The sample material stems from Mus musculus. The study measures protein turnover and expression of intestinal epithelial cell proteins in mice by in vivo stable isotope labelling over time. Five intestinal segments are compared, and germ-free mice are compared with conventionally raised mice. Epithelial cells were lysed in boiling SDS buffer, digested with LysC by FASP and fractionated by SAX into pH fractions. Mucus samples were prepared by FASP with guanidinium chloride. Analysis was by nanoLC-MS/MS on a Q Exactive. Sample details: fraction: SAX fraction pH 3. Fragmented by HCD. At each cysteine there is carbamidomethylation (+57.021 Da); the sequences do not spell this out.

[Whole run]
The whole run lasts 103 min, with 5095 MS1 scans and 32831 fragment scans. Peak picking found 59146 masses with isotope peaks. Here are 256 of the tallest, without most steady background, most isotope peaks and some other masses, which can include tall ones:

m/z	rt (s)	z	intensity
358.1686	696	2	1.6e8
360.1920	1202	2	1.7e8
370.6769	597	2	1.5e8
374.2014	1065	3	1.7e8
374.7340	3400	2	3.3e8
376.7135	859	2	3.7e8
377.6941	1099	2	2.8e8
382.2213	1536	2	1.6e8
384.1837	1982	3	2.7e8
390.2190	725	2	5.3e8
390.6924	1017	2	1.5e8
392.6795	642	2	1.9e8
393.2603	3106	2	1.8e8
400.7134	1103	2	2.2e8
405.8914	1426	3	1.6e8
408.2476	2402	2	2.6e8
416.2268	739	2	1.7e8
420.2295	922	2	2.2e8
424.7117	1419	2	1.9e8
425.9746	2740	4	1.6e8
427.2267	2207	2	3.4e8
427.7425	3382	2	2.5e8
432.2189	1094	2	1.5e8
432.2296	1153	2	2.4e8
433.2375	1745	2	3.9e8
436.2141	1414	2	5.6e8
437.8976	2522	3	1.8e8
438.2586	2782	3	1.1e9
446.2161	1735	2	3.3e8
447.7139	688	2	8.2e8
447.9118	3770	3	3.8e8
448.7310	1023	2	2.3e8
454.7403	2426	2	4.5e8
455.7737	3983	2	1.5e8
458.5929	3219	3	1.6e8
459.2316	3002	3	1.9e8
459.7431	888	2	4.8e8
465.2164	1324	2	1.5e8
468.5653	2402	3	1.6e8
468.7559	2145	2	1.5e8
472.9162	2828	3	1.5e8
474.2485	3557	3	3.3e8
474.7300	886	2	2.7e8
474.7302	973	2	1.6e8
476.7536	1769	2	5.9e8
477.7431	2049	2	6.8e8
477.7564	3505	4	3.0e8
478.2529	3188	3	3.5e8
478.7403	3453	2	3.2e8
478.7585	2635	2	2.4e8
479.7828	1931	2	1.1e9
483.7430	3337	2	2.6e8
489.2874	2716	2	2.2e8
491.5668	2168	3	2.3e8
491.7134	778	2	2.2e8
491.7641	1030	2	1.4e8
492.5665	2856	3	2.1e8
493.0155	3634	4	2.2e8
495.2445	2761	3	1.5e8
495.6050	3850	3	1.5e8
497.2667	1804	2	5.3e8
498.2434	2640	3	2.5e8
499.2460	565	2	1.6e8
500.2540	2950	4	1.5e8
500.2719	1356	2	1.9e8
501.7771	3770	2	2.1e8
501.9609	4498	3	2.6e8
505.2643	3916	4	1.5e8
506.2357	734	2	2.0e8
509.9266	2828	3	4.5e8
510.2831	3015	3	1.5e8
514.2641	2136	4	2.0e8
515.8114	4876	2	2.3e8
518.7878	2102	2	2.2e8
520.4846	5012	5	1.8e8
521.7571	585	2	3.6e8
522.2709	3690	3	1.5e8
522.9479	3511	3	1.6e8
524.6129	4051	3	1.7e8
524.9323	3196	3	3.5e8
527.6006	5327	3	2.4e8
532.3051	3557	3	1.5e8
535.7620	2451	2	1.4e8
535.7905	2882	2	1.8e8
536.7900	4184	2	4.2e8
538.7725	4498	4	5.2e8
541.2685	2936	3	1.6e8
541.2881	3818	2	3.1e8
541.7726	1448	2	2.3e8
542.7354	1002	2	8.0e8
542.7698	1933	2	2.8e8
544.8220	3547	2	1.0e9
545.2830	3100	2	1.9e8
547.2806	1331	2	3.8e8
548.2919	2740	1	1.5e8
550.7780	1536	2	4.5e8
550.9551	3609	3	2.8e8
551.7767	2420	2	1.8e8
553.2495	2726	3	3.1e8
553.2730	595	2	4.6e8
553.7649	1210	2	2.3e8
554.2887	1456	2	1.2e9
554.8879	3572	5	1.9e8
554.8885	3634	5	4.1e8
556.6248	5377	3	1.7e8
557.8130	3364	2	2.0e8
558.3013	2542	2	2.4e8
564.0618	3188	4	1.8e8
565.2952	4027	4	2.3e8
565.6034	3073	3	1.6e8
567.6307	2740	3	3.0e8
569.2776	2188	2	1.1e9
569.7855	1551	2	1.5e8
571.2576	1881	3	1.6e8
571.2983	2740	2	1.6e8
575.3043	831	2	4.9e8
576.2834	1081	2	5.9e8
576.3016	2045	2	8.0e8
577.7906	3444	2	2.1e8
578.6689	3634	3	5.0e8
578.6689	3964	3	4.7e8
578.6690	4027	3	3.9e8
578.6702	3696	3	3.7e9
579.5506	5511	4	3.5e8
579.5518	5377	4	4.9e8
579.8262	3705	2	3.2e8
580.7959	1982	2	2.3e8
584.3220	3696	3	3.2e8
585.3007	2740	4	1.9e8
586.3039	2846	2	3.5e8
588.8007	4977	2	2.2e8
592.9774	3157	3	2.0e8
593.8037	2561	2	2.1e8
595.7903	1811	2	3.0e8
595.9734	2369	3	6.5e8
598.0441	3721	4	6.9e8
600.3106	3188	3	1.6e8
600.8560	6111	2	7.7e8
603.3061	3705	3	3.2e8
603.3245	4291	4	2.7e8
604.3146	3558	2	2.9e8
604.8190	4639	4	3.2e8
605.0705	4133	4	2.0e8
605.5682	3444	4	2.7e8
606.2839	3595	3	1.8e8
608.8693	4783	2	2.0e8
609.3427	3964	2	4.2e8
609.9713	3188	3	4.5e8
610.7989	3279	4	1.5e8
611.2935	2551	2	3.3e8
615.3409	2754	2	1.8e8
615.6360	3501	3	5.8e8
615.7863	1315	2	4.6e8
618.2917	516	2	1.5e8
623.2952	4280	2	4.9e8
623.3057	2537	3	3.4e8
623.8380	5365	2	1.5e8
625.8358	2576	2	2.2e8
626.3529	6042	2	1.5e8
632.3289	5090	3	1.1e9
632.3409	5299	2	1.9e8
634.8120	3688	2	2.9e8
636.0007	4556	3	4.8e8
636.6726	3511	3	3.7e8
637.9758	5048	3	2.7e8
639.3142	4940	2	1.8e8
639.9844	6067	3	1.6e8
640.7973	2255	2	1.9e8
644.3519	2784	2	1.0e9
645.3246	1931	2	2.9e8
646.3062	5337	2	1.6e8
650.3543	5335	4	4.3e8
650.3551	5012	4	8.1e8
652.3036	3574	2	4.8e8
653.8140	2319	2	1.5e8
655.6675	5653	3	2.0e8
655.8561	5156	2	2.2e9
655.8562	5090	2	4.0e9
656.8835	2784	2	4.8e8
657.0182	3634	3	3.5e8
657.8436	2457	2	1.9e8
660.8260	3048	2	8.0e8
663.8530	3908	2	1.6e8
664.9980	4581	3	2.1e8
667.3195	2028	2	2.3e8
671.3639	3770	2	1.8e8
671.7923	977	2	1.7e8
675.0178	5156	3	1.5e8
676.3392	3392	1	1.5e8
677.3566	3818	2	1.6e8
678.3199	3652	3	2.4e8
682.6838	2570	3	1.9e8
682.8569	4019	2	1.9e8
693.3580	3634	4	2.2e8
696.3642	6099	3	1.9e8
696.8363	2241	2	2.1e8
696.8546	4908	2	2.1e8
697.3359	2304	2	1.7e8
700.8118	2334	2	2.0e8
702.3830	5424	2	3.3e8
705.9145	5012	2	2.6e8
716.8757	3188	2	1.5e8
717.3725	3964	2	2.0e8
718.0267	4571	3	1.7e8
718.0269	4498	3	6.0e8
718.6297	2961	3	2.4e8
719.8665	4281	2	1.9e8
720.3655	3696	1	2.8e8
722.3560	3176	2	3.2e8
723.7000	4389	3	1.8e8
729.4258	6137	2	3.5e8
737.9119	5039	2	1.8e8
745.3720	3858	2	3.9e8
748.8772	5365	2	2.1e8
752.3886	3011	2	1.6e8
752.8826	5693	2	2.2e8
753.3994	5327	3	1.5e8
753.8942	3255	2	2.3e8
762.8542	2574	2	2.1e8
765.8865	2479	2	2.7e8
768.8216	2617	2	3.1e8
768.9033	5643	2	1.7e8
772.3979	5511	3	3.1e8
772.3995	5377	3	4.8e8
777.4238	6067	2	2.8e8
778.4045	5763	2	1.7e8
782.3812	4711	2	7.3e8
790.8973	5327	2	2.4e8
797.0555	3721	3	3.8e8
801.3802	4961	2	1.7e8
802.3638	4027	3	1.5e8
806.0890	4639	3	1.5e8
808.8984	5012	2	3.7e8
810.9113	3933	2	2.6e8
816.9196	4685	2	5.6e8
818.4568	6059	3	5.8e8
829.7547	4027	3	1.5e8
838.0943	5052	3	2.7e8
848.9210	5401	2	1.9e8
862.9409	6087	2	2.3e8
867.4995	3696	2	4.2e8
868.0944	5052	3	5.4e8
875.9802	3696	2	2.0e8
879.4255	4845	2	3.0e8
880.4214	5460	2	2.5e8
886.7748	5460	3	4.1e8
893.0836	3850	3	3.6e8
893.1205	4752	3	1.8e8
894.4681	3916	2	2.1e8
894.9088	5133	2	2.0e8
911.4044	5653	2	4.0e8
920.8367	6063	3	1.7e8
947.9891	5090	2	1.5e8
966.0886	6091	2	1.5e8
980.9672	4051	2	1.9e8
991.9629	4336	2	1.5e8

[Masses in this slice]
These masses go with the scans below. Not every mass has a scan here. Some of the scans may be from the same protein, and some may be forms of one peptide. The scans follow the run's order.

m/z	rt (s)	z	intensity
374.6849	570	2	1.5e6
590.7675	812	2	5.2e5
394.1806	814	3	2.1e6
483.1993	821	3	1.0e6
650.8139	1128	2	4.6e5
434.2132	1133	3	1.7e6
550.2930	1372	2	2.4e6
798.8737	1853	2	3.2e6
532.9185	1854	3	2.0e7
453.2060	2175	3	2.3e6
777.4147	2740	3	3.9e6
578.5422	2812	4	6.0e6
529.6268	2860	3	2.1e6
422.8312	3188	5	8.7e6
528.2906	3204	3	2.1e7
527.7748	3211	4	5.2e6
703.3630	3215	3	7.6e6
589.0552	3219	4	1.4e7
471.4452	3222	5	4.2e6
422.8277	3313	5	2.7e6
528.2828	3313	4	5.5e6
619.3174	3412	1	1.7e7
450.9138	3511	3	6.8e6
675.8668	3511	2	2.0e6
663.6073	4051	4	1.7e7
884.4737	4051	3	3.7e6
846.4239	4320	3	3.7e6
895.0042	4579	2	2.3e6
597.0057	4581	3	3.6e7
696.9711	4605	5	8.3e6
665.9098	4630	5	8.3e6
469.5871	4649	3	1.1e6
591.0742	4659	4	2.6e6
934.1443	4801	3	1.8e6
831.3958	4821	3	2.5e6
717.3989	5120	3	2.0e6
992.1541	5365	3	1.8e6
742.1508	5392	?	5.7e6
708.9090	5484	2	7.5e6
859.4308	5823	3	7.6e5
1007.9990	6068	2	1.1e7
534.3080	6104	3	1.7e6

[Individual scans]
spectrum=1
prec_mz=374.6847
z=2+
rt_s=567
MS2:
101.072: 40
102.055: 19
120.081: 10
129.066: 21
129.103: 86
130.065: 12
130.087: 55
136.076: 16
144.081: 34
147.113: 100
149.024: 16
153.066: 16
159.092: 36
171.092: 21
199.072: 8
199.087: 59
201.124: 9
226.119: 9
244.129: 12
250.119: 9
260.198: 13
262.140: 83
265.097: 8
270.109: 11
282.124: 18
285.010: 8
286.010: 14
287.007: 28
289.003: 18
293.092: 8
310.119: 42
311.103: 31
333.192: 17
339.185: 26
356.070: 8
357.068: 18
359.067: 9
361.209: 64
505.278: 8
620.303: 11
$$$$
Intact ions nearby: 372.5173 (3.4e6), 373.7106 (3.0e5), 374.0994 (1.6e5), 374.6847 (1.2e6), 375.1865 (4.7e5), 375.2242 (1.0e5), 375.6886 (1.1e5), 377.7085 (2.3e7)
Ion assignments: 147.113 y1, 333.192 y2, 505.278 y4, 620.303 y5, 129.066 b2, 129.103 y1-H2O, 130.087 y1-NH3, 101.072 a2, 159.092 immonium W
Best hit: GADTAWK
Confidence: good
From: Large ribosomal subunit protein mL62 (Mrpl58, Q8R035)

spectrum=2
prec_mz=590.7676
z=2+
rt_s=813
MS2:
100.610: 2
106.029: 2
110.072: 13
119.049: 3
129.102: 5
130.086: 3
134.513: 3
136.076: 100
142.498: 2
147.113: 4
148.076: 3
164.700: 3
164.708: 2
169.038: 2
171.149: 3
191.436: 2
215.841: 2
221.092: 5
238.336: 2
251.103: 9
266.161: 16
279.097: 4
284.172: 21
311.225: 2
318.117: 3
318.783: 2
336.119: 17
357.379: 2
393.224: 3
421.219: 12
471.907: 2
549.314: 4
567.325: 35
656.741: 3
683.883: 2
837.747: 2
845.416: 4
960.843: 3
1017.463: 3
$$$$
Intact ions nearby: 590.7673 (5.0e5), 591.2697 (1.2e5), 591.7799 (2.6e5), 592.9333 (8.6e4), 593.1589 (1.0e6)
Ion assignments: 147.113 y1, 284.172 y2, 567.325 y5, 845.416 y7, 1017.463 y9, 221.092 b2, 336.119 b3, 129.102 y1-H2O, 130.086 y1-NH3, 266.161 y2-H2O, 549.314 y5-H2O, 251.103 internal DY-CO, 279.097 internal DY, 421.219 internal PSVH, 110.072 immonium H, 136.076 immonium Y
Best hit: YGDYDPSVHK
Confidence: firm
From: Merlin (Nf2, P46662)

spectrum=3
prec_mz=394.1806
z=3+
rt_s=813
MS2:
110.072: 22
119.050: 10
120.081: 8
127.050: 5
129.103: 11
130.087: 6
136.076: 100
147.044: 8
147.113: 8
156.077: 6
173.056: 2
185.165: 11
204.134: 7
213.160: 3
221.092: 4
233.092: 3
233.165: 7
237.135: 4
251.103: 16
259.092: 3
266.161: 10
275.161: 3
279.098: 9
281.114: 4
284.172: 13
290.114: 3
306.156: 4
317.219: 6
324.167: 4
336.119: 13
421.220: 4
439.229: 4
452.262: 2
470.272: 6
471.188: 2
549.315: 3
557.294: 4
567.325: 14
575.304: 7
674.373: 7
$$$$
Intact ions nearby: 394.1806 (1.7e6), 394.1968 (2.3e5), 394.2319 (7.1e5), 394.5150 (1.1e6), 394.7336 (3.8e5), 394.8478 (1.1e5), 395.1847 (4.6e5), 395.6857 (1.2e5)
Same neutral mass as scan 2, in a different charge state and at about the same time. The peaks in common include that scan's b2, b3, y1, y2 and y5.
Ion assignments: 147.113 y1, 284.172 y2, 470.272 y4, 567.325 y5, 221.092 b2, 336.119 b3, 129.103 y1-H2O, 130.087 y1-NH3, 266.161 y2-H2O, 452.262 y4-H2O, 549.315 y5-H2O, 275.161 y5-H2O^2+, 173.056 internal GD, 237.135 internal VH, 251.103 internal DY-CO, 279.098 internal DY, 306.156 internal SVH-H2O, 324.167 internal SVH, 421.220 internal PSVH, 110.072 immonium H, 136.076 immonium Y
Best hit: YGDYDPSVHK
Confidence: firm
From: Merlin (Nf2, P46662)

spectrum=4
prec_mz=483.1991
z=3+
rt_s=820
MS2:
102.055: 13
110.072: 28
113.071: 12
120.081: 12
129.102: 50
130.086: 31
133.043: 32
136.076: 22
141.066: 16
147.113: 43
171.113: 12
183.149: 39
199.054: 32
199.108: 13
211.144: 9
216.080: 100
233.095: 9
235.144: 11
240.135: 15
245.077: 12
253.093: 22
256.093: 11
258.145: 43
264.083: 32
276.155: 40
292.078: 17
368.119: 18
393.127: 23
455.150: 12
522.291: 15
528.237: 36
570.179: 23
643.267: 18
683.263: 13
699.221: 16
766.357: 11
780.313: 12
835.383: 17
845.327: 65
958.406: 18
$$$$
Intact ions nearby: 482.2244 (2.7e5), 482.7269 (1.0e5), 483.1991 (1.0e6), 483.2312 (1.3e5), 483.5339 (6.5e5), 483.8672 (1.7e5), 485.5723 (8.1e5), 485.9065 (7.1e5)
Ion assignments: 147.113 y1, 276.155 y2, 528.237 y4, 643.267 y5, 845.327 y7, 958.406 y8, 292.078 b2, 393.127 b3, 129.102 y1-H2O, 130.086 y1-NH3, 258.145 y2-H2O, 133.043 a1, 264.083 a2, 171.113 internal TP-CO, 183.149 internal PL-CO, 199.108 internal TP, 211.144 internal PL, 233.095 internal MT, 245.077 internal DE, 253.093 internal DH, 368.119 internal DDH, 455.150 internal SDDH, 102.055 immonium E, 110.072 immonium H
Best hit: CMTPLSDDHDEK
Confidence: firm
From: Cryptochrome-1 (Cry1, P97784)

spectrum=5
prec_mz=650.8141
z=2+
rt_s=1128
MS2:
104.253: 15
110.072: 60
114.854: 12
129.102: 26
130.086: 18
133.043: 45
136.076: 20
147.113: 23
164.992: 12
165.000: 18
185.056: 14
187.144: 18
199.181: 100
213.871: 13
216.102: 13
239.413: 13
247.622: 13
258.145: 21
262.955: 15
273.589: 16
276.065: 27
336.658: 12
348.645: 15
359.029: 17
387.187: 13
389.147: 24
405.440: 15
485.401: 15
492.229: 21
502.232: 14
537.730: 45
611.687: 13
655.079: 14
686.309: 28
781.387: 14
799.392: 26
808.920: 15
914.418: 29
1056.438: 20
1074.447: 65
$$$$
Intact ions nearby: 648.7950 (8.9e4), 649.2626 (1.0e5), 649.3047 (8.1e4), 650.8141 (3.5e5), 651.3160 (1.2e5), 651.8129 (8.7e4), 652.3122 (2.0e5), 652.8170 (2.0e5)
Ion assignments: 147.113 y1, 492.229 y4, 686.309 y6, 799.392 y7, 914.418 y8, 1074.447 y9, 537.730 y9^2+, 502.232 b4, 129.102 y1-H2O, 130.086 y1-NH3, 258.145 y2-H2O, 387.187 y3-H2O, 781.387 y7-H2O, 1056.438 y9-H2O, 199.181 a2, 276.065 internal CD, 389.147 internal LCD, 110.072 immonium H, 133.043 immonium C(cam)
Best hit: LLCDIGHSEEK
Confidence: firm
From: Rapamycin-insensitive companion of mTOR (Rictor, Q6QI06)

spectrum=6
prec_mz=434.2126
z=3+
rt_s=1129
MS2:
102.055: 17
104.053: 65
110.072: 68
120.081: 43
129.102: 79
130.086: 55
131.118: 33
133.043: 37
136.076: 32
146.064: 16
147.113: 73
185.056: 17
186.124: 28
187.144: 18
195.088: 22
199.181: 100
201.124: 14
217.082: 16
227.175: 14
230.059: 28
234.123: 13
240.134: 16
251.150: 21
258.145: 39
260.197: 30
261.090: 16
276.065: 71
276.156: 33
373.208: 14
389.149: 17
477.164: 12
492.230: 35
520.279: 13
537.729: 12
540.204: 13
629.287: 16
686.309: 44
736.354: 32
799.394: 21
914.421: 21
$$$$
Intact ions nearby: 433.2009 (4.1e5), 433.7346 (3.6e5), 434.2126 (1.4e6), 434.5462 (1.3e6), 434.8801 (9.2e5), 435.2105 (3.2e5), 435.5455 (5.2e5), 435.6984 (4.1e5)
The same neutral mass as scan 5, in a different charge state and at about the same time. Shared peaks include that scan's y1, y4, y6, y7, y8 and y9^2+.
Ion assignments: 147.113 y1, 276.156 y2, 492.230 y4, 629.287 y5, 686.309 y6, 799.394 y7, 914.421 y8, 537.729 y9^2+, 227.175 b2, 129.102 y1-H2O, 130.086 y1-NH3, 258.145 y2-H2O, 199.181 a2, 195.088 internal GH, 217.082 internal SE, 276.065 internal CD, 389.149 internal LCD, 102.055 immonium E, 110.072 immonium H, 133.043 immonium C(cam)
Best hit: LLCDIGHSEEK
Confidence: firm
From: Rapamycin-insensitive companion of mTOR (Rictor, Q6QI06)

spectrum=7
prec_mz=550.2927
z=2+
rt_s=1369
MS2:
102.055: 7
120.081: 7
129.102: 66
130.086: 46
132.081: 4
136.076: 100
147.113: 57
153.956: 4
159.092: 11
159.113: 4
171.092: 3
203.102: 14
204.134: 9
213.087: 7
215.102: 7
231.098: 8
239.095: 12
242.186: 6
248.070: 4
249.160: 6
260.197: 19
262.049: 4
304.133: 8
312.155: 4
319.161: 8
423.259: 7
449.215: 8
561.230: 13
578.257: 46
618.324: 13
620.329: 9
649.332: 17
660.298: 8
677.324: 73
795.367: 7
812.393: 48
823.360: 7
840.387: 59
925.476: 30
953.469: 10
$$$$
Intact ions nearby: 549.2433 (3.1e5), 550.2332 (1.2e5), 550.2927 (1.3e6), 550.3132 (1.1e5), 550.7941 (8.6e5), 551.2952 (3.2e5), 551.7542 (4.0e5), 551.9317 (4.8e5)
Ion assignments: 147.113 y1, 260.197 y2, 423.259 y3, 449.215 b3, 578.257 b4, 677.324 b5, 840.387 b6, 953.469 b7, 129.102 y1-H2O, 130.086 y1-NH3, 242.186 y2-H2O, 561.230 b4-NH3, 660.298 b5-NH3, 823.360 b6-NH3, 649.332 a5, 812.393 a6, 925.476 a7, 102.055 immonium E, 136.076 immonium Y
Best hit: RYEEVYLK
Confidence: firm
From: Retinoblastoma-associated protein (Rb1, P13405)

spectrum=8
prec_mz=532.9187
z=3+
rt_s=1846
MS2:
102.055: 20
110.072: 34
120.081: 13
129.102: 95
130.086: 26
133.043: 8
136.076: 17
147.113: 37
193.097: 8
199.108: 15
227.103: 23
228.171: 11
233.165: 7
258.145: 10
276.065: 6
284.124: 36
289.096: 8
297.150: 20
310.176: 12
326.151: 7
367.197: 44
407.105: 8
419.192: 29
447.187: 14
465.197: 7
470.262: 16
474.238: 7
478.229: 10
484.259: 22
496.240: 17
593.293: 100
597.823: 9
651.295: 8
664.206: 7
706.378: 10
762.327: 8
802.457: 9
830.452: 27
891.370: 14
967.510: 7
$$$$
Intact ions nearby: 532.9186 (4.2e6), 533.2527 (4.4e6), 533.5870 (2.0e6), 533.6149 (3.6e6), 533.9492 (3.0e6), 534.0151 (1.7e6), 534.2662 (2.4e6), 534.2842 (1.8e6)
Ion assignments: 147.113 y1, 310.176 y2, 367.197 y3, 496.240 y4, 593.293 y5, 297.150 y5^2+, 706.378 y6, 228.171 b2, 474.238 b4, 762.327 b6, 891.370 b7, 129.102 y1-H2O, 130.086 y1-NH3, 478.229 y4-H2O, 199.108 internal PE-CO, 227.103 internal PE, 276.065 internal DC, 284.124 internal PEG, 289.096 internal CQ, 407.105 internal MDC, 447.187 internal PEGY, 102.055 immonium E, 133.043 immonium C(cam), 136.076 immonium Y
Best hit: VKMDCQEIPEGYK
Confidence: firm
From: Filamin-B (Flnb, Q80X90)

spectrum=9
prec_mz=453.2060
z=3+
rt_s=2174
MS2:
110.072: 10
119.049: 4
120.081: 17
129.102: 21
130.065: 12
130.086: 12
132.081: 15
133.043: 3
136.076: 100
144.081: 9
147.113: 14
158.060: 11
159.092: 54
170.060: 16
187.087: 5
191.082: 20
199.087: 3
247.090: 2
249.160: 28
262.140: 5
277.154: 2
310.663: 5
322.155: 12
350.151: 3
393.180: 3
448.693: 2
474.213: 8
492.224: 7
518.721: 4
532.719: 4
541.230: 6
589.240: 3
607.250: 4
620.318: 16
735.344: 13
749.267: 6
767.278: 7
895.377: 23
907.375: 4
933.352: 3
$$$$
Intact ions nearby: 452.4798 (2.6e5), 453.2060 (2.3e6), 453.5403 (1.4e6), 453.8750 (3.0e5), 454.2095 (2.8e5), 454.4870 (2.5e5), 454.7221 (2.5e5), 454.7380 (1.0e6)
Ion assignments: 147.113 y1, 262.140 y2, 393.180 y3, 620.318 y5, 310.663 y5^2+, 735.344 y6, 895.377 y7, 541.230 y8^2+, 277.154 b2, 129.102 y1-H2O, 130.086 y1-NH3, 532.719 y8-NH3^2+, 474.213 b7-H2O^2+, 249.160 a2, 322.155 internal YW-CO, 350.151 internal YW, 133.043 immonium C(cam), 136.076 immonium Y, 159.092 immonium W
Best hit: LYWCDARMDK
Confidence: firm
From: Prolow-density lipoprotein receptor-related protein 1 (Lrp1, Q91ZX7)

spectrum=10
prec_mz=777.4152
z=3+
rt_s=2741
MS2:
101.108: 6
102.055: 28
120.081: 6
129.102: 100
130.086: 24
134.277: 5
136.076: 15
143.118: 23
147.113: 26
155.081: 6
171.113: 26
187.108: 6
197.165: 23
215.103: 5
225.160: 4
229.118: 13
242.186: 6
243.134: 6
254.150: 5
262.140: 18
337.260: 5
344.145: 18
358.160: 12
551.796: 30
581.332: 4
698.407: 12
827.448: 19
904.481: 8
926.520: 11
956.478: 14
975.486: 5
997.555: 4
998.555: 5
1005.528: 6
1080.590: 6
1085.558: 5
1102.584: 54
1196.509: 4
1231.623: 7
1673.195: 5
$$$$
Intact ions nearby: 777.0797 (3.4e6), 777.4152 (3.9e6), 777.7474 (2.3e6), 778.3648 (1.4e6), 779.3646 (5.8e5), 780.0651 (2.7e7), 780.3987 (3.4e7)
Ion assignments: 147.113 y1, 262.140 y2, 904.481 y8, 1005.528 y9, 1102.584 y10, 551.796 y10^2+, 1231.623 y11, 242.186 b2, 698.407 b6, 827.448 b7, 926.520 b8, 997.555 b9, 129.102 y1-H2O, 130.086 y1-NH3, 1085.558 y10-NH3, 225.160 b2-NH3, 337.260 b3-H2O, 581.332 b5-H2O, 1080.590 b10-H2O, 101.108 a1, 143.118 internal VA-CO, 171.113 internal VA, 187.108 internal DV-CO, 215.103 internal DV, 229.118 internal VE, 243.134 internal LE, 344.145 internal EDV, 358.160 internal LED, 102.055 immonium E, 998.555 b9 13C
Best hit: KLLEDVEVATEPTGSRTIQDK at M+1
Confidence: firm
From: Immunoglobulin-binding protein 1 (Igbp1, Q61249)

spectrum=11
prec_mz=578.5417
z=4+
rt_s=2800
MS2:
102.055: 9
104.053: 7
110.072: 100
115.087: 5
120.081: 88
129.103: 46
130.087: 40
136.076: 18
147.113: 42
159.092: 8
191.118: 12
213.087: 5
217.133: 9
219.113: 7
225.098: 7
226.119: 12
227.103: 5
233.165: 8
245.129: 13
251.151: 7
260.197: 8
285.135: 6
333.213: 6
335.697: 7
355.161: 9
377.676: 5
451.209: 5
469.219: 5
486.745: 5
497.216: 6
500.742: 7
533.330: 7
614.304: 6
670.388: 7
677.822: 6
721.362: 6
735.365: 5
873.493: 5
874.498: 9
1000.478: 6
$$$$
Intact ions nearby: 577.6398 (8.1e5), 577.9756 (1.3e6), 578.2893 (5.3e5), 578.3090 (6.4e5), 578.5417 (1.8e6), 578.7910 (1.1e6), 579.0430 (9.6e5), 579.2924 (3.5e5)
Ion assignments: 147.113 y1, 333.213 y3, 533.330 y5, 670.388 y6, 335.697 y6^2+, 377.676 b6^2+, 451.209 b7^2+, 1000.478 b8, 500.742 b8^2+, 677.822 b11^2+, 129.103 y1-H2O, 130.087 y1-NH3, 225.098 internal SH, 226.119 internal PQ, 355.161 internal PQE, 102.055 immonium E, 104.053 immonium M, 110.072 immonium H, 120.081 immonium F
Best hit: NSHCVRFVPQEMGVHTVSVK
Confidence: good
From: Filamin-B (Flnb, Q80X90)

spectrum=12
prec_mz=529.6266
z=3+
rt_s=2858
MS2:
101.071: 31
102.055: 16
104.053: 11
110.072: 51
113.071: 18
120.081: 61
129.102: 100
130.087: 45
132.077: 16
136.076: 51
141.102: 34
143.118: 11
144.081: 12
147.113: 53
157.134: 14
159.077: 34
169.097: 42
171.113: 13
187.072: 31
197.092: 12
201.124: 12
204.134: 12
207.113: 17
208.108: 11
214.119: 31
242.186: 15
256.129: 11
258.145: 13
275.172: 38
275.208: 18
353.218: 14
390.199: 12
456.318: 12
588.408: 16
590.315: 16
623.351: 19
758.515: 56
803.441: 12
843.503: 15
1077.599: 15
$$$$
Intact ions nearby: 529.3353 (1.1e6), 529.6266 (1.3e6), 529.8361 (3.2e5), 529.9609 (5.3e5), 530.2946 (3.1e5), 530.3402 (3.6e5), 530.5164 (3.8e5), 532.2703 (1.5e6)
Ion assignments: 147.113 y1, 275.172 y3, 390.199 y4, 843.503 y8, 1077.599 y10, 623.351 y12^2+, 214.119 b2, 129.102 y1-H2O, 130.087 y1-NH3, 201.124 y2-NH3, 258.145 y3-NH3, 197.092 b2-NH3, 256.129 internal PAS, 101.071 immonium Q, 120.081 immonium F
Best hit: VNQPASFAIRLN[Deamidated]GAK
Confidence: firm
From: Filamin-B (Flnb, Q80X90)

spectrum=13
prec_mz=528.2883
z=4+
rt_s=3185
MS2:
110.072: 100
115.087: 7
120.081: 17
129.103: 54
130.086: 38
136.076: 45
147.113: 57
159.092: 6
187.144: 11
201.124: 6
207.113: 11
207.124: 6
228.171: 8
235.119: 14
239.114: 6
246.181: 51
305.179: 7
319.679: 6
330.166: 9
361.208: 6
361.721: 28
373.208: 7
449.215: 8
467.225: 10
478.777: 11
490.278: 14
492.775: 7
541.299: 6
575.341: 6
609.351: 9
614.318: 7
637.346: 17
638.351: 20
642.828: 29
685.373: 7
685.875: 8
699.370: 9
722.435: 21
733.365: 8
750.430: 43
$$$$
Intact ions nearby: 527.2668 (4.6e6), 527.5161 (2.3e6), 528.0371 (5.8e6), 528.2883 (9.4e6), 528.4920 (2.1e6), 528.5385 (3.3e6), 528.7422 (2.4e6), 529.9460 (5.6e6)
Ion assignments: 147.113 y1, 246.181 y2, 361.208 y3, 575.341 y5, 490.278 b4, 637.346 b5, 750.430 b6, 492.775 b8^2+, 614.318 b10^2+, 642.828 b11^2+, 699.370 b12^2+, 129.103 y1-H2O, 130.086 y1-NH3, 228.171 y2-H2O, 207.113 a2, 609.351 a5, 722.435 a6, 207.124 internal PH-CO, 235.119 internal PH, 239.114 internal HT, 330.166 internal TID, 467.225 internal HTID, 110.072 immonium H, 120.081 immonium F, 136.076 immonium Y, 638.351 b5 13C
Best hit: YAVRFIPHENGIHTIDVK at M+1
Confidence: firm
From: Filamin-B (Flnb, Q80X90)

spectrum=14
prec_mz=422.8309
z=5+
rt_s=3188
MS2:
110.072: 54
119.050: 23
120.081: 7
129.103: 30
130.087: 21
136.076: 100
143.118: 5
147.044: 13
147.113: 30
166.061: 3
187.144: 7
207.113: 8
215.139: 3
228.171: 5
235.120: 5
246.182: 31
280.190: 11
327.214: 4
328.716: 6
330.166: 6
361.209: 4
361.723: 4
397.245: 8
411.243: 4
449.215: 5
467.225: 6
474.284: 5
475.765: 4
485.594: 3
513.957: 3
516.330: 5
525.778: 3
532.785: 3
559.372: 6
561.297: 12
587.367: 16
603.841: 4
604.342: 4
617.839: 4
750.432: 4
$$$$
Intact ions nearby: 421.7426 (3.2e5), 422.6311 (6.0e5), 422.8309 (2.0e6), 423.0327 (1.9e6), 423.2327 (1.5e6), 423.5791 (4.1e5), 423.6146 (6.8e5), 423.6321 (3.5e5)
Ion assignments: 147.113 y1, 246.182 y2, 361.209 y3, 750.432 b6, 129.103 y1-H2O, 130.087 y1-NH3, 228.171 y2-H2O, 207.113 a2, 187.144 internal TI-CO, 215.139 internal TI, 235.120 internal PH, 327.214 internal AVR, 330.166 internal TID, 467.225 internal HTID, 474.284 internal AVRF, 516.330 internal VRFI, 110.072 immonium H, 120.081 immonium F, 136.076 immonium Y
Best hit: YAVRFIPHENGIHTIDVK at M+1
Confidence: good
From: Filamin-B (Flnb, Q80X90)

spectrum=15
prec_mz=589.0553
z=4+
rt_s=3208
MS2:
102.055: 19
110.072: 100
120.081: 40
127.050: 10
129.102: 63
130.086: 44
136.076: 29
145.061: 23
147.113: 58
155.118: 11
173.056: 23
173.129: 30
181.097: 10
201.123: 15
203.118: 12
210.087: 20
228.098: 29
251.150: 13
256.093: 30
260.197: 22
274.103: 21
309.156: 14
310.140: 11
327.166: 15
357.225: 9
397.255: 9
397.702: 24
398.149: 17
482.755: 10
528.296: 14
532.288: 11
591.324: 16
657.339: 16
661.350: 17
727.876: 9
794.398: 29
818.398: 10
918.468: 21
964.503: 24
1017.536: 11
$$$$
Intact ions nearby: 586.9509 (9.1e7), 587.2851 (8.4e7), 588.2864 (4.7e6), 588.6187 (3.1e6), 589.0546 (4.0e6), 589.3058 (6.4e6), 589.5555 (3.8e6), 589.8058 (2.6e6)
Ion assignments: 147.113 y1, 260.197 y2, 397.255 y3, 528.296 y4, 657.339 y5, 794.398 y6, 397.702 y6^2+, 964.503 y8, 482.755 y8^2+, 532.288 y9^2+, 173.056 b2, 274.103 b3, 129.102 y1-H2O, 130.086 y1-NH3, 256.093 b3-H2O, 145.061 a2, 173.129 internal TV-CO, 201.123 internal TV, 251.150 internal LH, 357.225 internal TVR, 398.149 internal HEM, 102.055 immonium E, 110.072 immonium H, 136.076 immonium Y
Best hit: DGTVTVRYAPTEVGLHEMHIK
Confidence: firm
From: Filamin-B (Flnb, Q80X90)

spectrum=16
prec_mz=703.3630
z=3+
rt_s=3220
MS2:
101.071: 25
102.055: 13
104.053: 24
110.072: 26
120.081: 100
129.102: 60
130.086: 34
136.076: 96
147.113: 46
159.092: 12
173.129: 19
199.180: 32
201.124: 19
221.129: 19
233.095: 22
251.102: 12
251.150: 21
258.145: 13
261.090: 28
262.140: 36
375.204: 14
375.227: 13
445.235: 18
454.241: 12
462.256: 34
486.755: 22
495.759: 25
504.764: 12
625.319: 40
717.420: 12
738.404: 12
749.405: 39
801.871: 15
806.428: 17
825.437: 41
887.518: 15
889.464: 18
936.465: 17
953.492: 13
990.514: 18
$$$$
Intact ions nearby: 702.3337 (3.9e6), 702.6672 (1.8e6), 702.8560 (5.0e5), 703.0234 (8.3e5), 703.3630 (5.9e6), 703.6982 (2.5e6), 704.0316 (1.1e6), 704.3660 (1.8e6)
Ion assignments: 147.113 y1, 262.140 y2, 375.227 y3, 462.256 y4, 625.319 y5, 738.404 y6, 825.437 y7, 953.492 y8, 251.150 b2, 749.405 b6, 375.204 b6^2+, 806.428 b7, 454.241 b8^2+, 504.764 b9^2+, 129.102 y1-H2O, 130.086 y1-NH3, 936.465 y8-NH3, 889.464 b8-H2O, 990.514 b9-H2O, 495.759 b9-H2O^2+, 173.129 internal SI-CO, 201.124 internal SI, 251.102 internal YS, 101.071 immonium Q, 110.072 immonium H, 120.081 immonium F, 136.076 immonium Y
Best hit: LHRQVDGTTFQSIYSLDK
Confidence: firm
From: Large ribosomal subunit protein mL62 (Mrpl58, Q8R035)

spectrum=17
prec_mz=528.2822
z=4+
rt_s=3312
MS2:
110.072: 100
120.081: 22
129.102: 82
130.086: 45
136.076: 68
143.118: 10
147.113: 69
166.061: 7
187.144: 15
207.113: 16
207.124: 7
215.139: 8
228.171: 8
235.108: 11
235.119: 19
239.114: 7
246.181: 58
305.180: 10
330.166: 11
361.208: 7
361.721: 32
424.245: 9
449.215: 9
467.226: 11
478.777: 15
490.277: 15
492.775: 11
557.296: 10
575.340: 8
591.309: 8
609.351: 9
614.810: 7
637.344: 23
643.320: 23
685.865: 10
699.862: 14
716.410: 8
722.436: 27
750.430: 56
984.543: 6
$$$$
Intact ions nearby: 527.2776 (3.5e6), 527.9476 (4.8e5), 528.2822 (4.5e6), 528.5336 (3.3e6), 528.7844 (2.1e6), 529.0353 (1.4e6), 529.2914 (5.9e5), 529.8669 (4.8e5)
Ion assignments: 147.113 y1, 246.181 y2, 361.208 y3, 575.340 y5, 235.108 b2, 490.277 b4, 637.344 b5, 750.430 b6, 424.245 b7^2+, 984.543 b8, 492.775 b8^2+, 557.296 b9^2+, 614.810 b10^2+, 643.320 b11^2+, 699.862 b12^2+, 129.102 y1-H2O, 130.086 y1-NH3, 228.171 y2-H2O, 207.113 a2, 609.351 a5, 722.436 a6, 187.144 internal TI-CO, 207.124 internal PH-CO, 215.139 internal TI, 235.119 internal PH, 239.114 internal HT, 330.166 internal TID, 467.226 internal HTID, 110.072 immonium H, 120.081 immonium F, 136.076 immonium Y
Best hit: YAVRFIPHEN[Deamidated]GIHTIDVK
Confidence: firm
From: Filamin-B (Flnb, Q80X90)

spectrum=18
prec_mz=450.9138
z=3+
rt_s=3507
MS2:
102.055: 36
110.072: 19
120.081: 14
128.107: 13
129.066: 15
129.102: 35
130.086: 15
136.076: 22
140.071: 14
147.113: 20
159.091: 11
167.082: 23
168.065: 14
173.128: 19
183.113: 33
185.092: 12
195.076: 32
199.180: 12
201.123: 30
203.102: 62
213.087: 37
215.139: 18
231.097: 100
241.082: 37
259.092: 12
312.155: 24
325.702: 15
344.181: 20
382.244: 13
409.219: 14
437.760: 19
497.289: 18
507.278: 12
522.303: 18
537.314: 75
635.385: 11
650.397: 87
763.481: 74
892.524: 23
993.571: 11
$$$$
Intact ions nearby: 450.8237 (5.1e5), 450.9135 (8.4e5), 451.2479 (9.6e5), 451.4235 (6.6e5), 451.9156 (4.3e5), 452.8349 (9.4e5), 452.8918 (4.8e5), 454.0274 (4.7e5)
Ion assignments: 147.113 y1, 537.314 y4, 650.397 y5, 325.702 y5^2+, 763.481 y6, 382.244 y6^2+, 892.524 y7, 993.571 y8, 497.289 y8^2+, 259.092 b2, 129.102 y1-H2O, 130.086 y1-NH3, 437.760 y7-H2O^2+, 241.082 b2-H2O, 102.055 a1, 231.097 a2, 173.128 internal VT-CO, 183.113 internal VT-H2O, 201.123 internal VT, 344.181 internal TEL, 136.076 immonium Y
Best hit: EEVTELLARYK
Confidence: firm
From: DNA-directed RNA polymerases I, II, and III subunit RPABC1 (Polr2e, Q80UW8)

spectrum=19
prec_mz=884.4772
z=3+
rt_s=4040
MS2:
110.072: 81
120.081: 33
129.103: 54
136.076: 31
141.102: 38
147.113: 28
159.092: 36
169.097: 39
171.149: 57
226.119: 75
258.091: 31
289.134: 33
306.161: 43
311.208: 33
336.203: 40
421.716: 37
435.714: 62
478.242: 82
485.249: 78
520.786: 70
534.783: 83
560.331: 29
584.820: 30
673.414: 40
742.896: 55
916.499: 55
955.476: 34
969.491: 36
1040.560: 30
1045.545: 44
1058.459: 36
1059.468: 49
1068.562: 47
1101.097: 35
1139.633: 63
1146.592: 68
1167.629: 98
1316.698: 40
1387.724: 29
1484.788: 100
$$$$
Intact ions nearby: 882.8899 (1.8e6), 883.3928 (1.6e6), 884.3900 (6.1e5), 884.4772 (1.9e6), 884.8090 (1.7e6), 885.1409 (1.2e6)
Ion assignments: 147.113 y1, 560.331 y4, 673.414 y5, 916.499 y7, 1045.545 y8, 1146.592 y9, 1316.698 y11, 1387.724 y12, 1484.788 y13, 742.896 y13^2+, 1101.097 y19^2+, 336.203 b3, 226.119 b4^2+, 955.476 b8, 478.242 b8^2+, 1068.562 b9, 534.783 b9^2+, 1167.629 b10, 129.103 y1-H2O, 171.149 a2, 1040.560 a9, 1139.633 a10, 141.102 internal PA-CO, 169.097 internal PA, 110.072 immonium H, 136.076 immonium Y, 159.092 immonium W
Best hit: VVHDYRQGIVPAGLTENELWRAK
Confidence: firm
From: Sideroflexin-1 (Sfxn1, Q99JR1)

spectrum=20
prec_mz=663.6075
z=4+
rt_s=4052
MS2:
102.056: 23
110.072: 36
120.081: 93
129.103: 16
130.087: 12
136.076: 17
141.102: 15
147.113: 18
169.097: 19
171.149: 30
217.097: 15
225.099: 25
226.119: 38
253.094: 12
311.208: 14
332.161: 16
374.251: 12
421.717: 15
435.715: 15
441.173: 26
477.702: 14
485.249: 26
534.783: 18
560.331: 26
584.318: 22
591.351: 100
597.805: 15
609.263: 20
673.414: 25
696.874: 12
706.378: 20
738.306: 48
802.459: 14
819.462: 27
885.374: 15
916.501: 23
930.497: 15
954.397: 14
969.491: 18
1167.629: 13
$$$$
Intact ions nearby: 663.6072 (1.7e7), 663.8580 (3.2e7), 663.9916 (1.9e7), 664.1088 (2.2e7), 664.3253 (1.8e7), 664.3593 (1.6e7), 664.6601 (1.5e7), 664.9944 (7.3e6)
Same neutral mass as scan 19, at another charge and at about the same time. Recurring here: that scan's b4^2+, b9^2+, b10, y1, y4, y5 and y7.
Ion assignments: 147.113 y1, 374.251 y3, 560.331 y4, 673.414 y5, 802.459 y6, 916.501 y7, 226.119 b4^2+, 534.783 b9^2+, 1167.629 b10, 584.318 b10^2+, 696.874 b13^2+, 129.103 y1-H2O, 130.087 y1-NH3, 171.149 a2, 102.056 immonium E, 110.072 immonium H, 136.076 immonium Y
Best hit: VVHDYRQGIVPAGLTENELWRAK
Confidence: good
From: Sideroflexin-1 (Sfxn1, Q99JR1)
Probable co-eluting peptide: SHSEPAEFSAQLDPSFIK [z=3] - 225.099 b2, 441.173 b4, 591.351 y5, 609.263 b6, 706.378 y6, 738.306 b7, 819.462 y7, 885.374 b8

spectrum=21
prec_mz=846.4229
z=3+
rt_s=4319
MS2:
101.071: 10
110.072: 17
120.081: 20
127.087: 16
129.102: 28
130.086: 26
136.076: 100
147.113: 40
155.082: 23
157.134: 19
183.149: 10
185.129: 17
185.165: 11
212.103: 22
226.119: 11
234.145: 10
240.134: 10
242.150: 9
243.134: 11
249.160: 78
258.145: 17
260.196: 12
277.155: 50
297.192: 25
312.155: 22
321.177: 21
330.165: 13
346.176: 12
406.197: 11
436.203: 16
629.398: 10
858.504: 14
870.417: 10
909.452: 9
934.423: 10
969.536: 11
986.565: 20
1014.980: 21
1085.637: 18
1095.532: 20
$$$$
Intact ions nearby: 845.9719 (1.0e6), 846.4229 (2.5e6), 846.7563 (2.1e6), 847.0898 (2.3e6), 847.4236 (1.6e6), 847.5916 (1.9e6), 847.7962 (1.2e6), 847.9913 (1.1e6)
Ion assignments: 147.113 y1, 234.145 y2, 321.177 y3, 436.203 y4, 870.417 y8, 1095.532 y10, 1014.980 y18^2+, 185.129 b2, 242.150 b3, 129.102 y1-H2O, 130.086 y1-NH3, 157.134 a2, 212.103 internal GPG, 226.119 internal AGP, 240.134 internal GLS-H2O, 258.145 internal GLS, 101.071 immonium Q, 120.081 immonium F
Best hit: IAGPGLSSCVRACIPQSFTVDSSK
Confidence: good
From: Filamin-B (Flnb, Q80X90)
Probable co-eluting peptide: YLESLVQTQQQLIK [z=2] - 260.196 y2, 277.155 b2, 406.197 b3, 629.398 y5, 858.504 y7, 986.565 y8, 1085.637 y9

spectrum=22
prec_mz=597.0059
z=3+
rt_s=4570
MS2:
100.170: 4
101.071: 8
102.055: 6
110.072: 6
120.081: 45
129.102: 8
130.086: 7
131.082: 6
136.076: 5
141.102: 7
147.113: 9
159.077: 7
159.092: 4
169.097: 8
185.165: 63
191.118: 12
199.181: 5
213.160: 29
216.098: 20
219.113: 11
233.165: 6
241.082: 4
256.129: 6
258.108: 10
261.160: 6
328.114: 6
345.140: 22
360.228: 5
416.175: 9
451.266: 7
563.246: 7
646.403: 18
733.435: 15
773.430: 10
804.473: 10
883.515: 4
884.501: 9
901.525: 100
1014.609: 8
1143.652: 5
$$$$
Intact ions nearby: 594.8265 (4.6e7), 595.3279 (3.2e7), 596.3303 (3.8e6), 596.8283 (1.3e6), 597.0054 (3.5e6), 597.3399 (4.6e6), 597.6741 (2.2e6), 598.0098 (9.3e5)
Ion assignments: 147.113 y1, 646.403 y5, 733.435 y6, 804.473 y7, 901.525 y8, 451.266 y8^2+, 1014.609 y9, 1143.652 y10, 213.160 b2, 360.228 b3, 129.102 y1-H2O, 130.086 y1-NH3, 883.515 y8-H2O, 884.501 y8-NH3, 185.165 a2, 131.082 internal AS-CO, 141.102 internal PA-CO, 159.077 internal AS, 169.097 internal PA, 191.118 internal FA-CO, 216.098 internal SQ, 219.113 internal FA, 233.165 internal LF-CO, 256.129 internal PAS, 258.108 internal QE, 261.160 internal LF, 345.140 internal SQE, 416.175 internal ASQE, 101.071 immonium Q, 102.055 immonium E, 120.081 immonium F
Best hit: VLFASQEIPASPFRVK
Confidence: firm
From: Filamin-B (Flnb, Q80X90)

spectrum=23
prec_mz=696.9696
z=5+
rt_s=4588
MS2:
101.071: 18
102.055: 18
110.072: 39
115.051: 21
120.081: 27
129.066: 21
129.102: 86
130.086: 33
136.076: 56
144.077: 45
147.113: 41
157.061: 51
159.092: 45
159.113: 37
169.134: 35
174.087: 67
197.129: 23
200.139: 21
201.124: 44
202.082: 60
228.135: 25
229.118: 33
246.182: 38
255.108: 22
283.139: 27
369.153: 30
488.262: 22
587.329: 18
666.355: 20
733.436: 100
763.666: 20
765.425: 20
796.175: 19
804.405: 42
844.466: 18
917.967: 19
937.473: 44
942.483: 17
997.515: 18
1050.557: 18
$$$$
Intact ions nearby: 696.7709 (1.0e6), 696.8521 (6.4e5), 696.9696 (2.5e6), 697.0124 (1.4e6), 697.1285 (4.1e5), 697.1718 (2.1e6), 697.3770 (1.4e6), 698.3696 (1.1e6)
Ion assignments: 147.113 y1, 246.182 y2, 733.436 y7, 202.082 b2, 129.102 y1-H2O, 130.086 y1-NH3, 844.466 y8-NH3, 283.139 b3-H2O, 174.087 a2, 488.262 internal PGPHV, 587.329 internal PGPHVV, 101.071 immonium Q, 102.055 immonium E, 110.072 immonium H, 136.076 immonium Y
Best hit: NSVELLVEDRGNQVYRCVYKPVQPGPHVVK at M+1
Confidence: speculative
Next best: NSVELLVEDRGN[Deamidated]QVYRCVYKPVQPGPHVVK (speculative)
Either deamidation, or the instrument picked a heavier isotope.
From: Filamin-B (Flnb, Q80X90), if the peptide is right

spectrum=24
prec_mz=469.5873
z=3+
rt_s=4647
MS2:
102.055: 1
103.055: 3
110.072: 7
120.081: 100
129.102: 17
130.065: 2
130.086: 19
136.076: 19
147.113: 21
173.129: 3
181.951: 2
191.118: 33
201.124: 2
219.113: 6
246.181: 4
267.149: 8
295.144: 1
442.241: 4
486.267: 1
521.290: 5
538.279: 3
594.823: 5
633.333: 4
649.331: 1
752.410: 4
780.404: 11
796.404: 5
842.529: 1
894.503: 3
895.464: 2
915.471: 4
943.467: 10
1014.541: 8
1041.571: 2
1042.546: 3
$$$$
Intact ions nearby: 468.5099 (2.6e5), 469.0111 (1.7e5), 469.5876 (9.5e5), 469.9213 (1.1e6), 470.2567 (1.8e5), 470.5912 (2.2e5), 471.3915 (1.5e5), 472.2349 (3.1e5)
Ion assignments: 147.113 y1, 246.181 y2, 894.503 y7, 1041.571 y8, 521.290 y8^2+, 594.823 y9^2+, 219.113 b2, 129.102 y1-H2O, 130.086 y1-NH3, 191.118 a2, 267.149 internal FF-CO, 295.144 internal FF, 486.267 internal SRLE, 538.279 internal FFSR, 102.055 immonium E, 120.081 immonium F, 136.076 immonium Y
Best hit: AFFFSRLEYVK
Confidence: firm
From: rRNA methyltransferase 3, mitochondrial (Mrm3, Q5ND52)

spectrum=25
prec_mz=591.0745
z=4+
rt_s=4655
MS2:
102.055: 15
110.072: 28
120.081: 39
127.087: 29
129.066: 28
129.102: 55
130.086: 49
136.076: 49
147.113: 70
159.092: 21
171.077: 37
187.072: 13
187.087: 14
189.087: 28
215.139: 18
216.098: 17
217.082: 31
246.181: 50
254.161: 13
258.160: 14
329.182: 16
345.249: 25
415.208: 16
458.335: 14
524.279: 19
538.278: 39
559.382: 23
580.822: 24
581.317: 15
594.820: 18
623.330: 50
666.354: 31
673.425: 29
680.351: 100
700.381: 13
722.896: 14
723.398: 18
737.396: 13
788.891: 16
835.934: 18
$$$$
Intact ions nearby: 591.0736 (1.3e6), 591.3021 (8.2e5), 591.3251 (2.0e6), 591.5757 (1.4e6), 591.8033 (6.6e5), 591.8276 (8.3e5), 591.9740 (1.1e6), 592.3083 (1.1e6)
Ion assignments: 147.113 y1, 246.181 y2, 345.249 y3, 458.335 y4, 559.382 y5, 673.425 y6, 217.082 b2, 129.102 y1-H2O, 130.086 y1-NH3, 189.087 a2, 329.182 internal LNT, 120.081 immonium F
Best hit: TDPRSMNSRVFIGNLNTLVVK
Confidence: good
From: Heterogeneous nuclear ribonucleoproteins C1/C2 (Hnrnpc, Q9Z204)

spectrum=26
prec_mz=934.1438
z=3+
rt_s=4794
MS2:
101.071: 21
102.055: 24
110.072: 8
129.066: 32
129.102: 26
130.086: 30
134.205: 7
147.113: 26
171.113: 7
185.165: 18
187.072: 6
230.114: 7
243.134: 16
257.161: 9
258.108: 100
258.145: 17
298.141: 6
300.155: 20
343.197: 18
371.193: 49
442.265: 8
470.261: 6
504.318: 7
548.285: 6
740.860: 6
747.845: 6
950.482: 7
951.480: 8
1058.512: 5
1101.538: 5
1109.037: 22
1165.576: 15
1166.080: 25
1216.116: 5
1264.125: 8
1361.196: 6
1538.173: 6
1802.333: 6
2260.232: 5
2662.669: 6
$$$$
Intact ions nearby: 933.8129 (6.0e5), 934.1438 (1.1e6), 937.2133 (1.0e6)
Ion assignments: 147.113 y1, 548.285 y4, 950.482 y15^2+, 1058.512 y17^2+, 1109.037 y18^2+, 1165.576 y19^2+, 129.066 b2, 258.108 b3, 371.193 b4, 470.261 b5, 129.102 y1-H2O, 130.086 y1-NH3, 257.161 y2-H2O, 258.145 y2-NH3, 101.071 a2, 230.114 a3, 343.197 a4, 442.265 a5, 187.072 internal GE, 243.134 internal EL, 300.155 internal GEL, 102.055 immonium E, 1166.080 y19^2+ 13C
Best hit: AGELVLTSESSRYQFRNLAECLQK at M+1
Confidence: good
From: Large ribosomal subunit protein mL62 (Mrpl58, Q8R035)

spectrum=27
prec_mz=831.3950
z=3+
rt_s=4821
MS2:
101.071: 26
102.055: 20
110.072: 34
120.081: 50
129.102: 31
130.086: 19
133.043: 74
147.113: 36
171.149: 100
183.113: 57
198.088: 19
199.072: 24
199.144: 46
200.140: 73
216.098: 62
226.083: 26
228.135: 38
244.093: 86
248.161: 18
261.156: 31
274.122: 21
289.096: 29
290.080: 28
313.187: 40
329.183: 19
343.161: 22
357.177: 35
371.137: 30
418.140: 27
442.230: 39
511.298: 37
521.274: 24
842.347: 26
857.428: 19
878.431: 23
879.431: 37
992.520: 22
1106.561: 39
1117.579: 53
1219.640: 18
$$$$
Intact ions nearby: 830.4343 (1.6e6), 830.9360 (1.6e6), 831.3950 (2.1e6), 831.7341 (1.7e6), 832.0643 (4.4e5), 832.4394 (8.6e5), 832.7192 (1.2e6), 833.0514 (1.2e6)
Ion assignments: 147.113 y1, 261.156 y2, 511.298 y4, 1117.579 y9, 228.135 b2, 129.102 y1-H2O, 130.086 y1-NH3, 371.137 b3-NH3, 842.347 b7-H2O, 101.071 a1, 200.140 a2, 329.183 internal SQL, 418.140 internal CQE, 102.055 immonium E, 110.072 immonium H, 120.081 immonium F, 133.043 immonium C(cam)
Best hit: QVCQESQLICEPSFFQHLNK
Confidence: good
From: Alpha-1,6-mannosylglycoprotein 6-beta-N-acetylglucosaminyltransferase A (Mgat5, Q8R4G6)
Probable co-eluting peptide: VVNEINIEDLCLTK [z=2] - 199.144 b2, 248.161 y2, 313.187 b3, 442.230 b4, 521.274 y4, 878.431 y7

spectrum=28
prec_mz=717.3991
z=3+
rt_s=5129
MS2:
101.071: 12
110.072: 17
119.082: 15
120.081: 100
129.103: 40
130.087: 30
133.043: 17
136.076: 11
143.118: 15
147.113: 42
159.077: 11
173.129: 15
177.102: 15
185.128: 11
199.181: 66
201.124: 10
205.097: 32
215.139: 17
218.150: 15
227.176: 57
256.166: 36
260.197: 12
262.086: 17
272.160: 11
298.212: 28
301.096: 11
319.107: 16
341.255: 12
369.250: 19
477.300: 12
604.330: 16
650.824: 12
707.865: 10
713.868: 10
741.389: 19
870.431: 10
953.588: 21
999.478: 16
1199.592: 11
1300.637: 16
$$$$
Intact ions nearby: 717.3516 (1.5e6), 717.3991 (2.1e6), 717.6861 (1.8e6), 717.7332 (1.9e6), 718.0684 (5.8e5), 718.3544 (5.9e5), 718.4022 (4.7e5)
Ion assignments: 147.113 y1, 218.150 y2, 953.588 y9, 477.300 y9^2+, 713.868 y14^2+, 227.176 b2, 298.212 b3, 369.250 b4, 129.103 y1-H2O, 130.087 y1-NH3, 201.124 y2-NH3, 272.160 y3-NH3, 199.181 a2, 341.255 a4, 256.166 internal LAA, 101.071 immonium Q
Best hit: LLAALLEDEGGN[Deamidated]GRPLLQAAK
Confidence: good
From: Talin-1 (Tln1, P26039)

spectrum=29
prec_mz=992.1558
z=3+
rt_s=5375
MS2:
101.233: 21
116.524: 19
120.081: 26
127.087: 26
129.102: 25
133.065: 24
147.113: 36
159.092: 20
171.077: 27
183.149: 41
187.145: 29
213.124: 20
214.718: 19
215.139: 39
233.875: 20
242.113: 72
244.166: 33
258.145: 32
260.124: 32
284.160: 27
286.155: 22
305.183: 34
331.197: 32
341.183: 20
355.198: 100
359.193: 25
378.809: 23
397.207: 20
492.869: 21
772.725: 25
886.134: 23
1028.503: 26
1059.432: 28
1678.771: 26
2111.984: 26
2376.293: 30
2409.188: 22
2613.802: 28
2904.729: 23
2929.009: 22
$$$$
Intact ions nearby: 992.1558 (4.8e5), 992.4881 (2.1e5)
Ion assignments: none
Best hit: unassigned

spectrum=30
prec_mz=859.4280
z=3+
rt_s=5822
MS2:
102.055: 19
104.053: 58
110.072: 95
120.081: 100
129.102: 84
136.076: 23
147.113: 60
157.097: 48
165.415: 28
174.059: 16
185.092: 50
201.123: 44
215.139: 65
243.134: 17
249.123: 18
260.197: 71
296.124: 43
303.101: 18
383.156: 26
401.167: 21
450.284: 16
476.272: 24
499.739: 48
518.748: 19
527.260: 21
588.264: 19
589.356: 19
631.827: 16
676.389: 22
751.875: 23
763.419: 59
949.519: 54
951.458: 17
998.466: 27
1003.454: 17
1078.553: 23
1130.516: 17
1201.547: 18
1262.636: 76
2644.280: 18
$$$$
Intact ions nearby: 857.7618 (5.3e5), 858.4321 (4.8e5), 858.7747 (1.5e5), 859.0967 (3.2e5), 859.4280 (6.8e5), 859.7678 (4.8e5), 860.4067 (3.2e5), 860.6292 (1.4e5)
Ion assignments: 147.113 y1, 260.197 y2, 476.272 y4, 589.356 y5, 676.389 y6, 763.419 y7, 949.519 y9, 1078.553 y10, 1262.636 y12, 631.827 y12^2+, 998.466 b8, 499.739 b8^2+, 129.102 y1-H2O, 157.097 internal PS-CO, 185.092 internal PS, 201.123 internal SL, 215.139 internal LT, 401.167 internal PSES, 102.055 immonium E, 104.053 immonium M, 110.072 immonium H, 120.081 immonium F
Best hit: KHNLFEDNMALPSESVSSLTDLK at M+1
Confidence: good
From: Protein Niban 1 (Niban1, Q3UW53)

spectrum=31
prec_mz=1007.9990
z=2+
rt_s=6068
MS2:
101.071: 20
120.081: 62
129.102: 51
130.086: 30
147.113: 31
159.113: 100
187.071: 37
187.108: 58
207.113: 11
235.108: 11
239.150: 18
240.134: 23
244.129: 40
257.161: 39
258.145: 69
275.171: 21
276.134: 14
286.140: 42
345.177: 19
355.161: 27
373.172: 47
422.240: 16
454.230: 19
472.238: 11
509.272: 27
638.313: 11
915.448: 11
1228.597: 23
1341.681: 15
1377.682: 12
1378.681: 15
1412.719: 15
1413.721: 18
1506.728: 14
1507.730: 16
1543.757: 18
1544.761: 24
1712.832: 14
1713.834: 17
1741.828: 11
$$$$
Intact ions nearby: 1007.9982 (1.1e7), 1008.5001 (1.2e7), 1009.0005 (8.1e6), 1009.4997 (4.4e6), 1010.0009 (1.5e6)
Ion assignments: 147.113 y1, 275.171 y2, 422.240 y3, 509.272 y4, 638.313 y5, 1228.597 y10, 1341.681 y11, 1412.719 y12, 1543.757 y13, 187.108 b2, 244.129 b3, 373.172 b4, 472.238 b5, 1377.682 b13, 1506.728 b14, 129.102 y1-H2O, 130.086 y1-NH3, 257.161 y2-H2O, 258.145 y2-NH3, 355.161 b4-H2O, 454.230 b5-H2O, 159.113 a2, 345.177 a4, 187.071 internal GE, 207.113 internal SF-CO, 235.108 internal SF, 276.134 internal FQ, 286.140 internal VGE, 101.071 immonium Q, 120.081 immonium F, 1378.681 b13 13C, 1413.721 y12 13C, 1507.730 b14 13C, 1544.761 y13 13C
Best hit: SVGEVMAIGRTFEESFQK
Confidence: firm
From: Carbamoyl-phosphate synthase [ammonia], mitochondrial (Cps1, Q8C196)

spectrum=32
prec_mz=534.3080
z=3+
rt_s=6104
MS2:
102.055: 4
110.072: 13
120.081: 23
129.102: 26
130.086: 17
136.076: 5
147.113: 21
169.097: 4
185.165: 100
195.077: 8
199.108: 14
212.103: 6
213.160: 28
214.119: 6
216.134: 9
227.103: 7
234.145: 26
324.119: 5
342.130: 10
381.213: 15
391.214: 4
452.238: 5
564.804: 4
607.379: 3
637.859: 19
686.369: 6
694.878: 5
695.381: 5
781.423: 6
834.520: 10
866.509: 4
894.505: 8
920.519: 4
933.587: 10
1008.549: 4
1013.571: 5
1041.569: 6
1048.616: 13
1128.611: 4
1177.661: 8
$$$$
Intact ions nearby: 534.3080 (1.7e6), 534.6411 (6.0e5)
Ion assignments: 147.113 y1, 234.145 y2, 381.213 y3, 607.379 y5, 834.520 y7, 933.587 y8, 1048.616 y9, 1177.661 y10, 637.859 y11^2+, 694.878 y12^2+, 213.160 b2, 129.102 y1-H2O, 130.086 y1-NH3, 216.134 y2-H2O, 686.369 y12-NH3^2+, 185.165 a2, 199.108 internal PE-CO, 212.103 internal NP, 214.119 internal VN, 227.103 internal PE, 324.119 internal PED-H2O, 342.130 internal PED, 102.055 immonium E, 120.081 immonium F, 695.381 y12^2+ 13C
Best hit: LVNPEDVARLIFSK
Confidence: firm
From: Heat shock 70 kDa protein 14 (Hspa14, Q99M31)

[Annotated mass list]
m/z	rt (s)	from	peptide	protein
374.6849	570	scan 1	GADTAWK	Mrpl58
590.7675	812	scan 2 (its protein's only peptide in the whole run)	YGDYDPSVHK	Nf2 (rests on one peptide)
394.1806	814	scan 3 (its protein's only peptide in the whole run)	YGDYDPSVHK	Nf2 (rests on one peptide)
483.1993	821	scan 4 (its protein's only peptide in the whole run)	CMTPLSDDHDEK	Cry1 (rests on one peptide)
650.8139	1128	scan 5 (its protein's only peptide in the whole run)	LLCDIGHSEEK	Rictor (rests on one peptide)
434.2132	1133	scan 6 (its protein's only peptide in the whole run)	LLCDIGHSEEK	Rictor (rests on one peptide)
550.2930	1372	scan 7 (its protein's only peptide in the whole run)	RYEEVYLK	Rb1 (rests on one peptide)
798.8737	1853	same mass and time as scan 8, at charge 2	VKMDCQEIPEGYK	Flnb
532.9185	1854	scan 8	VKMDCQEIPEGYK	Flnb
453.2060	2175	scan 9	LYWCDARMDK	Lrp1
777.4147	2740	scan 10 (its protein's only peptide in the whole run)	KLLEDVEVATEPTGSRTIQDK at M+1	Igbp1 (rests on one peptide)
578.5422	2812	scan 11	NSHCVRFVPQEMGVHTVSVK	Flnb
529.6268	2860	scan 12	VNQPASFAIRLN[Deamidated]GAK	Flnb
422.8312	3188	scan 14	YAVRFIPHENGIHTIDVK at M+1	Flnb
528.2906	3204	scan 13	YAVRFIPHENGIHTIDVK at M+1	Flnb
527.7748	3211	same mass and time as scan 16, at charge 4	LHRQVDGTTFQSIYSLDK	Mrpl58
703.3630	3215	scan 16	LHRQVDGTTFQSIYSLDK	Mrpl58
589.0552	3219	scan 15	DGTVTVRYAPTEVGLHEMHIK	Flnb
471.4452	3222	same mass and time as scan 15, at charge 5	DGTVTVRYAPTEVGLHEMHIK	Flnb
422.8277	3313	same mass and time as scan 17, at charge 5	YAVRFIPHEN[Deamidated]GIHTIDVK	Flnb
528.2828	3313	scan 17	YAVRFIPHEN[Deamidated]GIHTIDVK	Flnb
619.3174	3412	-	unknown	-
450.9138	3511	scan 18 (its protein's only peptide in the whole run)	EEVTELLARYK	Polr2e (rests on one peptide)
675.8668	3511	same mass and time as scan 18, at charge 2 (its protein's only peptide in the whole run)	EEVTELLARYK	Polr2e (rests on one peptide)
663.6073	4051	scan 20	VVHDYRQGIVPAGLTENELWRAK	Sfxn1
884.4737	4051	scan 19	VVHDYRQGIVPAGLTENELWRAK	Sfxn1
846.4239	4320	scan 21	IAGPGLSSCVRACIPQSFTVDSSK	Flnb
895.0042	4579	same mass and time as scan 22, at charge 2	VLFASQEIPASPFRVK	Flnb
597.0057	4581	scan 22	VLFASQEIPASPFRVK	Flnb
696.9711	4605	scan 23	NSVELLVEDRGNQVYRCVYKPVQPGPHVVK at M+1 (only a guess)	Flnb, if the peptide is right
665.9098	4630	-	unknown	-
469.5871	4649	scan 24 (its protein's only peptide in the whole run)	AFFFSRLEYVK	Mrm3 (rests on one peptide)
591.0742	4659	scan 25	TDPRSMNSRVFIGNLNTLVVK	Hnrnpc
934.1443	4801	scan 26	AGELVLTSESSRYQFRNLAECLQK at M+1	Mrpl58
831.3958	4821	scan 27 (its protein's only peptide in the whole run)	QVCQESQLICEPSFFQHLNK	Mgat5 (rests on one peptide)
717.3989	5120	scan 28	LLAALLEDEGGN[Deamidated]GRPLLQAAK	Tln1
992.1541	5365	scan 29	unknown	-
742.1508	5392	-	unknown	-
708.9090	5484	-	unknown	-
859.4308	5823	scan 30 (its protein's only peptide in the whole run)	KHNLFEDNMALPSESVSSLTDLK at M+1	Niban1 (rests on one peptide)
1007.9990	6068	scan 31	SVGEVMAIGRTFEESFQK	Cps1
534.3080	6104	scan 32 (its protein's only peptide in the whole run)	LVNPEDVARLIFSK	Hspa14 (rests on one peptide)

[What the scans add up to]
- Scans 1, 16 and 26: 3 peptides of Large ribosomal subunit protein mL62 (Mrpl58, Q8R035). These scans cover residues 30-47, 54-60 and 130-153 of its 206 residues.
- Scans 8, 11, 12, 13, 14, 15, 17, 21 and 22: 7 peptides of Filamin-B (Flnb, Q80X90). These scans cover residues 823-838, 1426-1449, 1781-1801, 2151-2170, 2302-2316, 2343-2360 and 2427-2439 of its 2602 residues. Scan 23 may belong here too.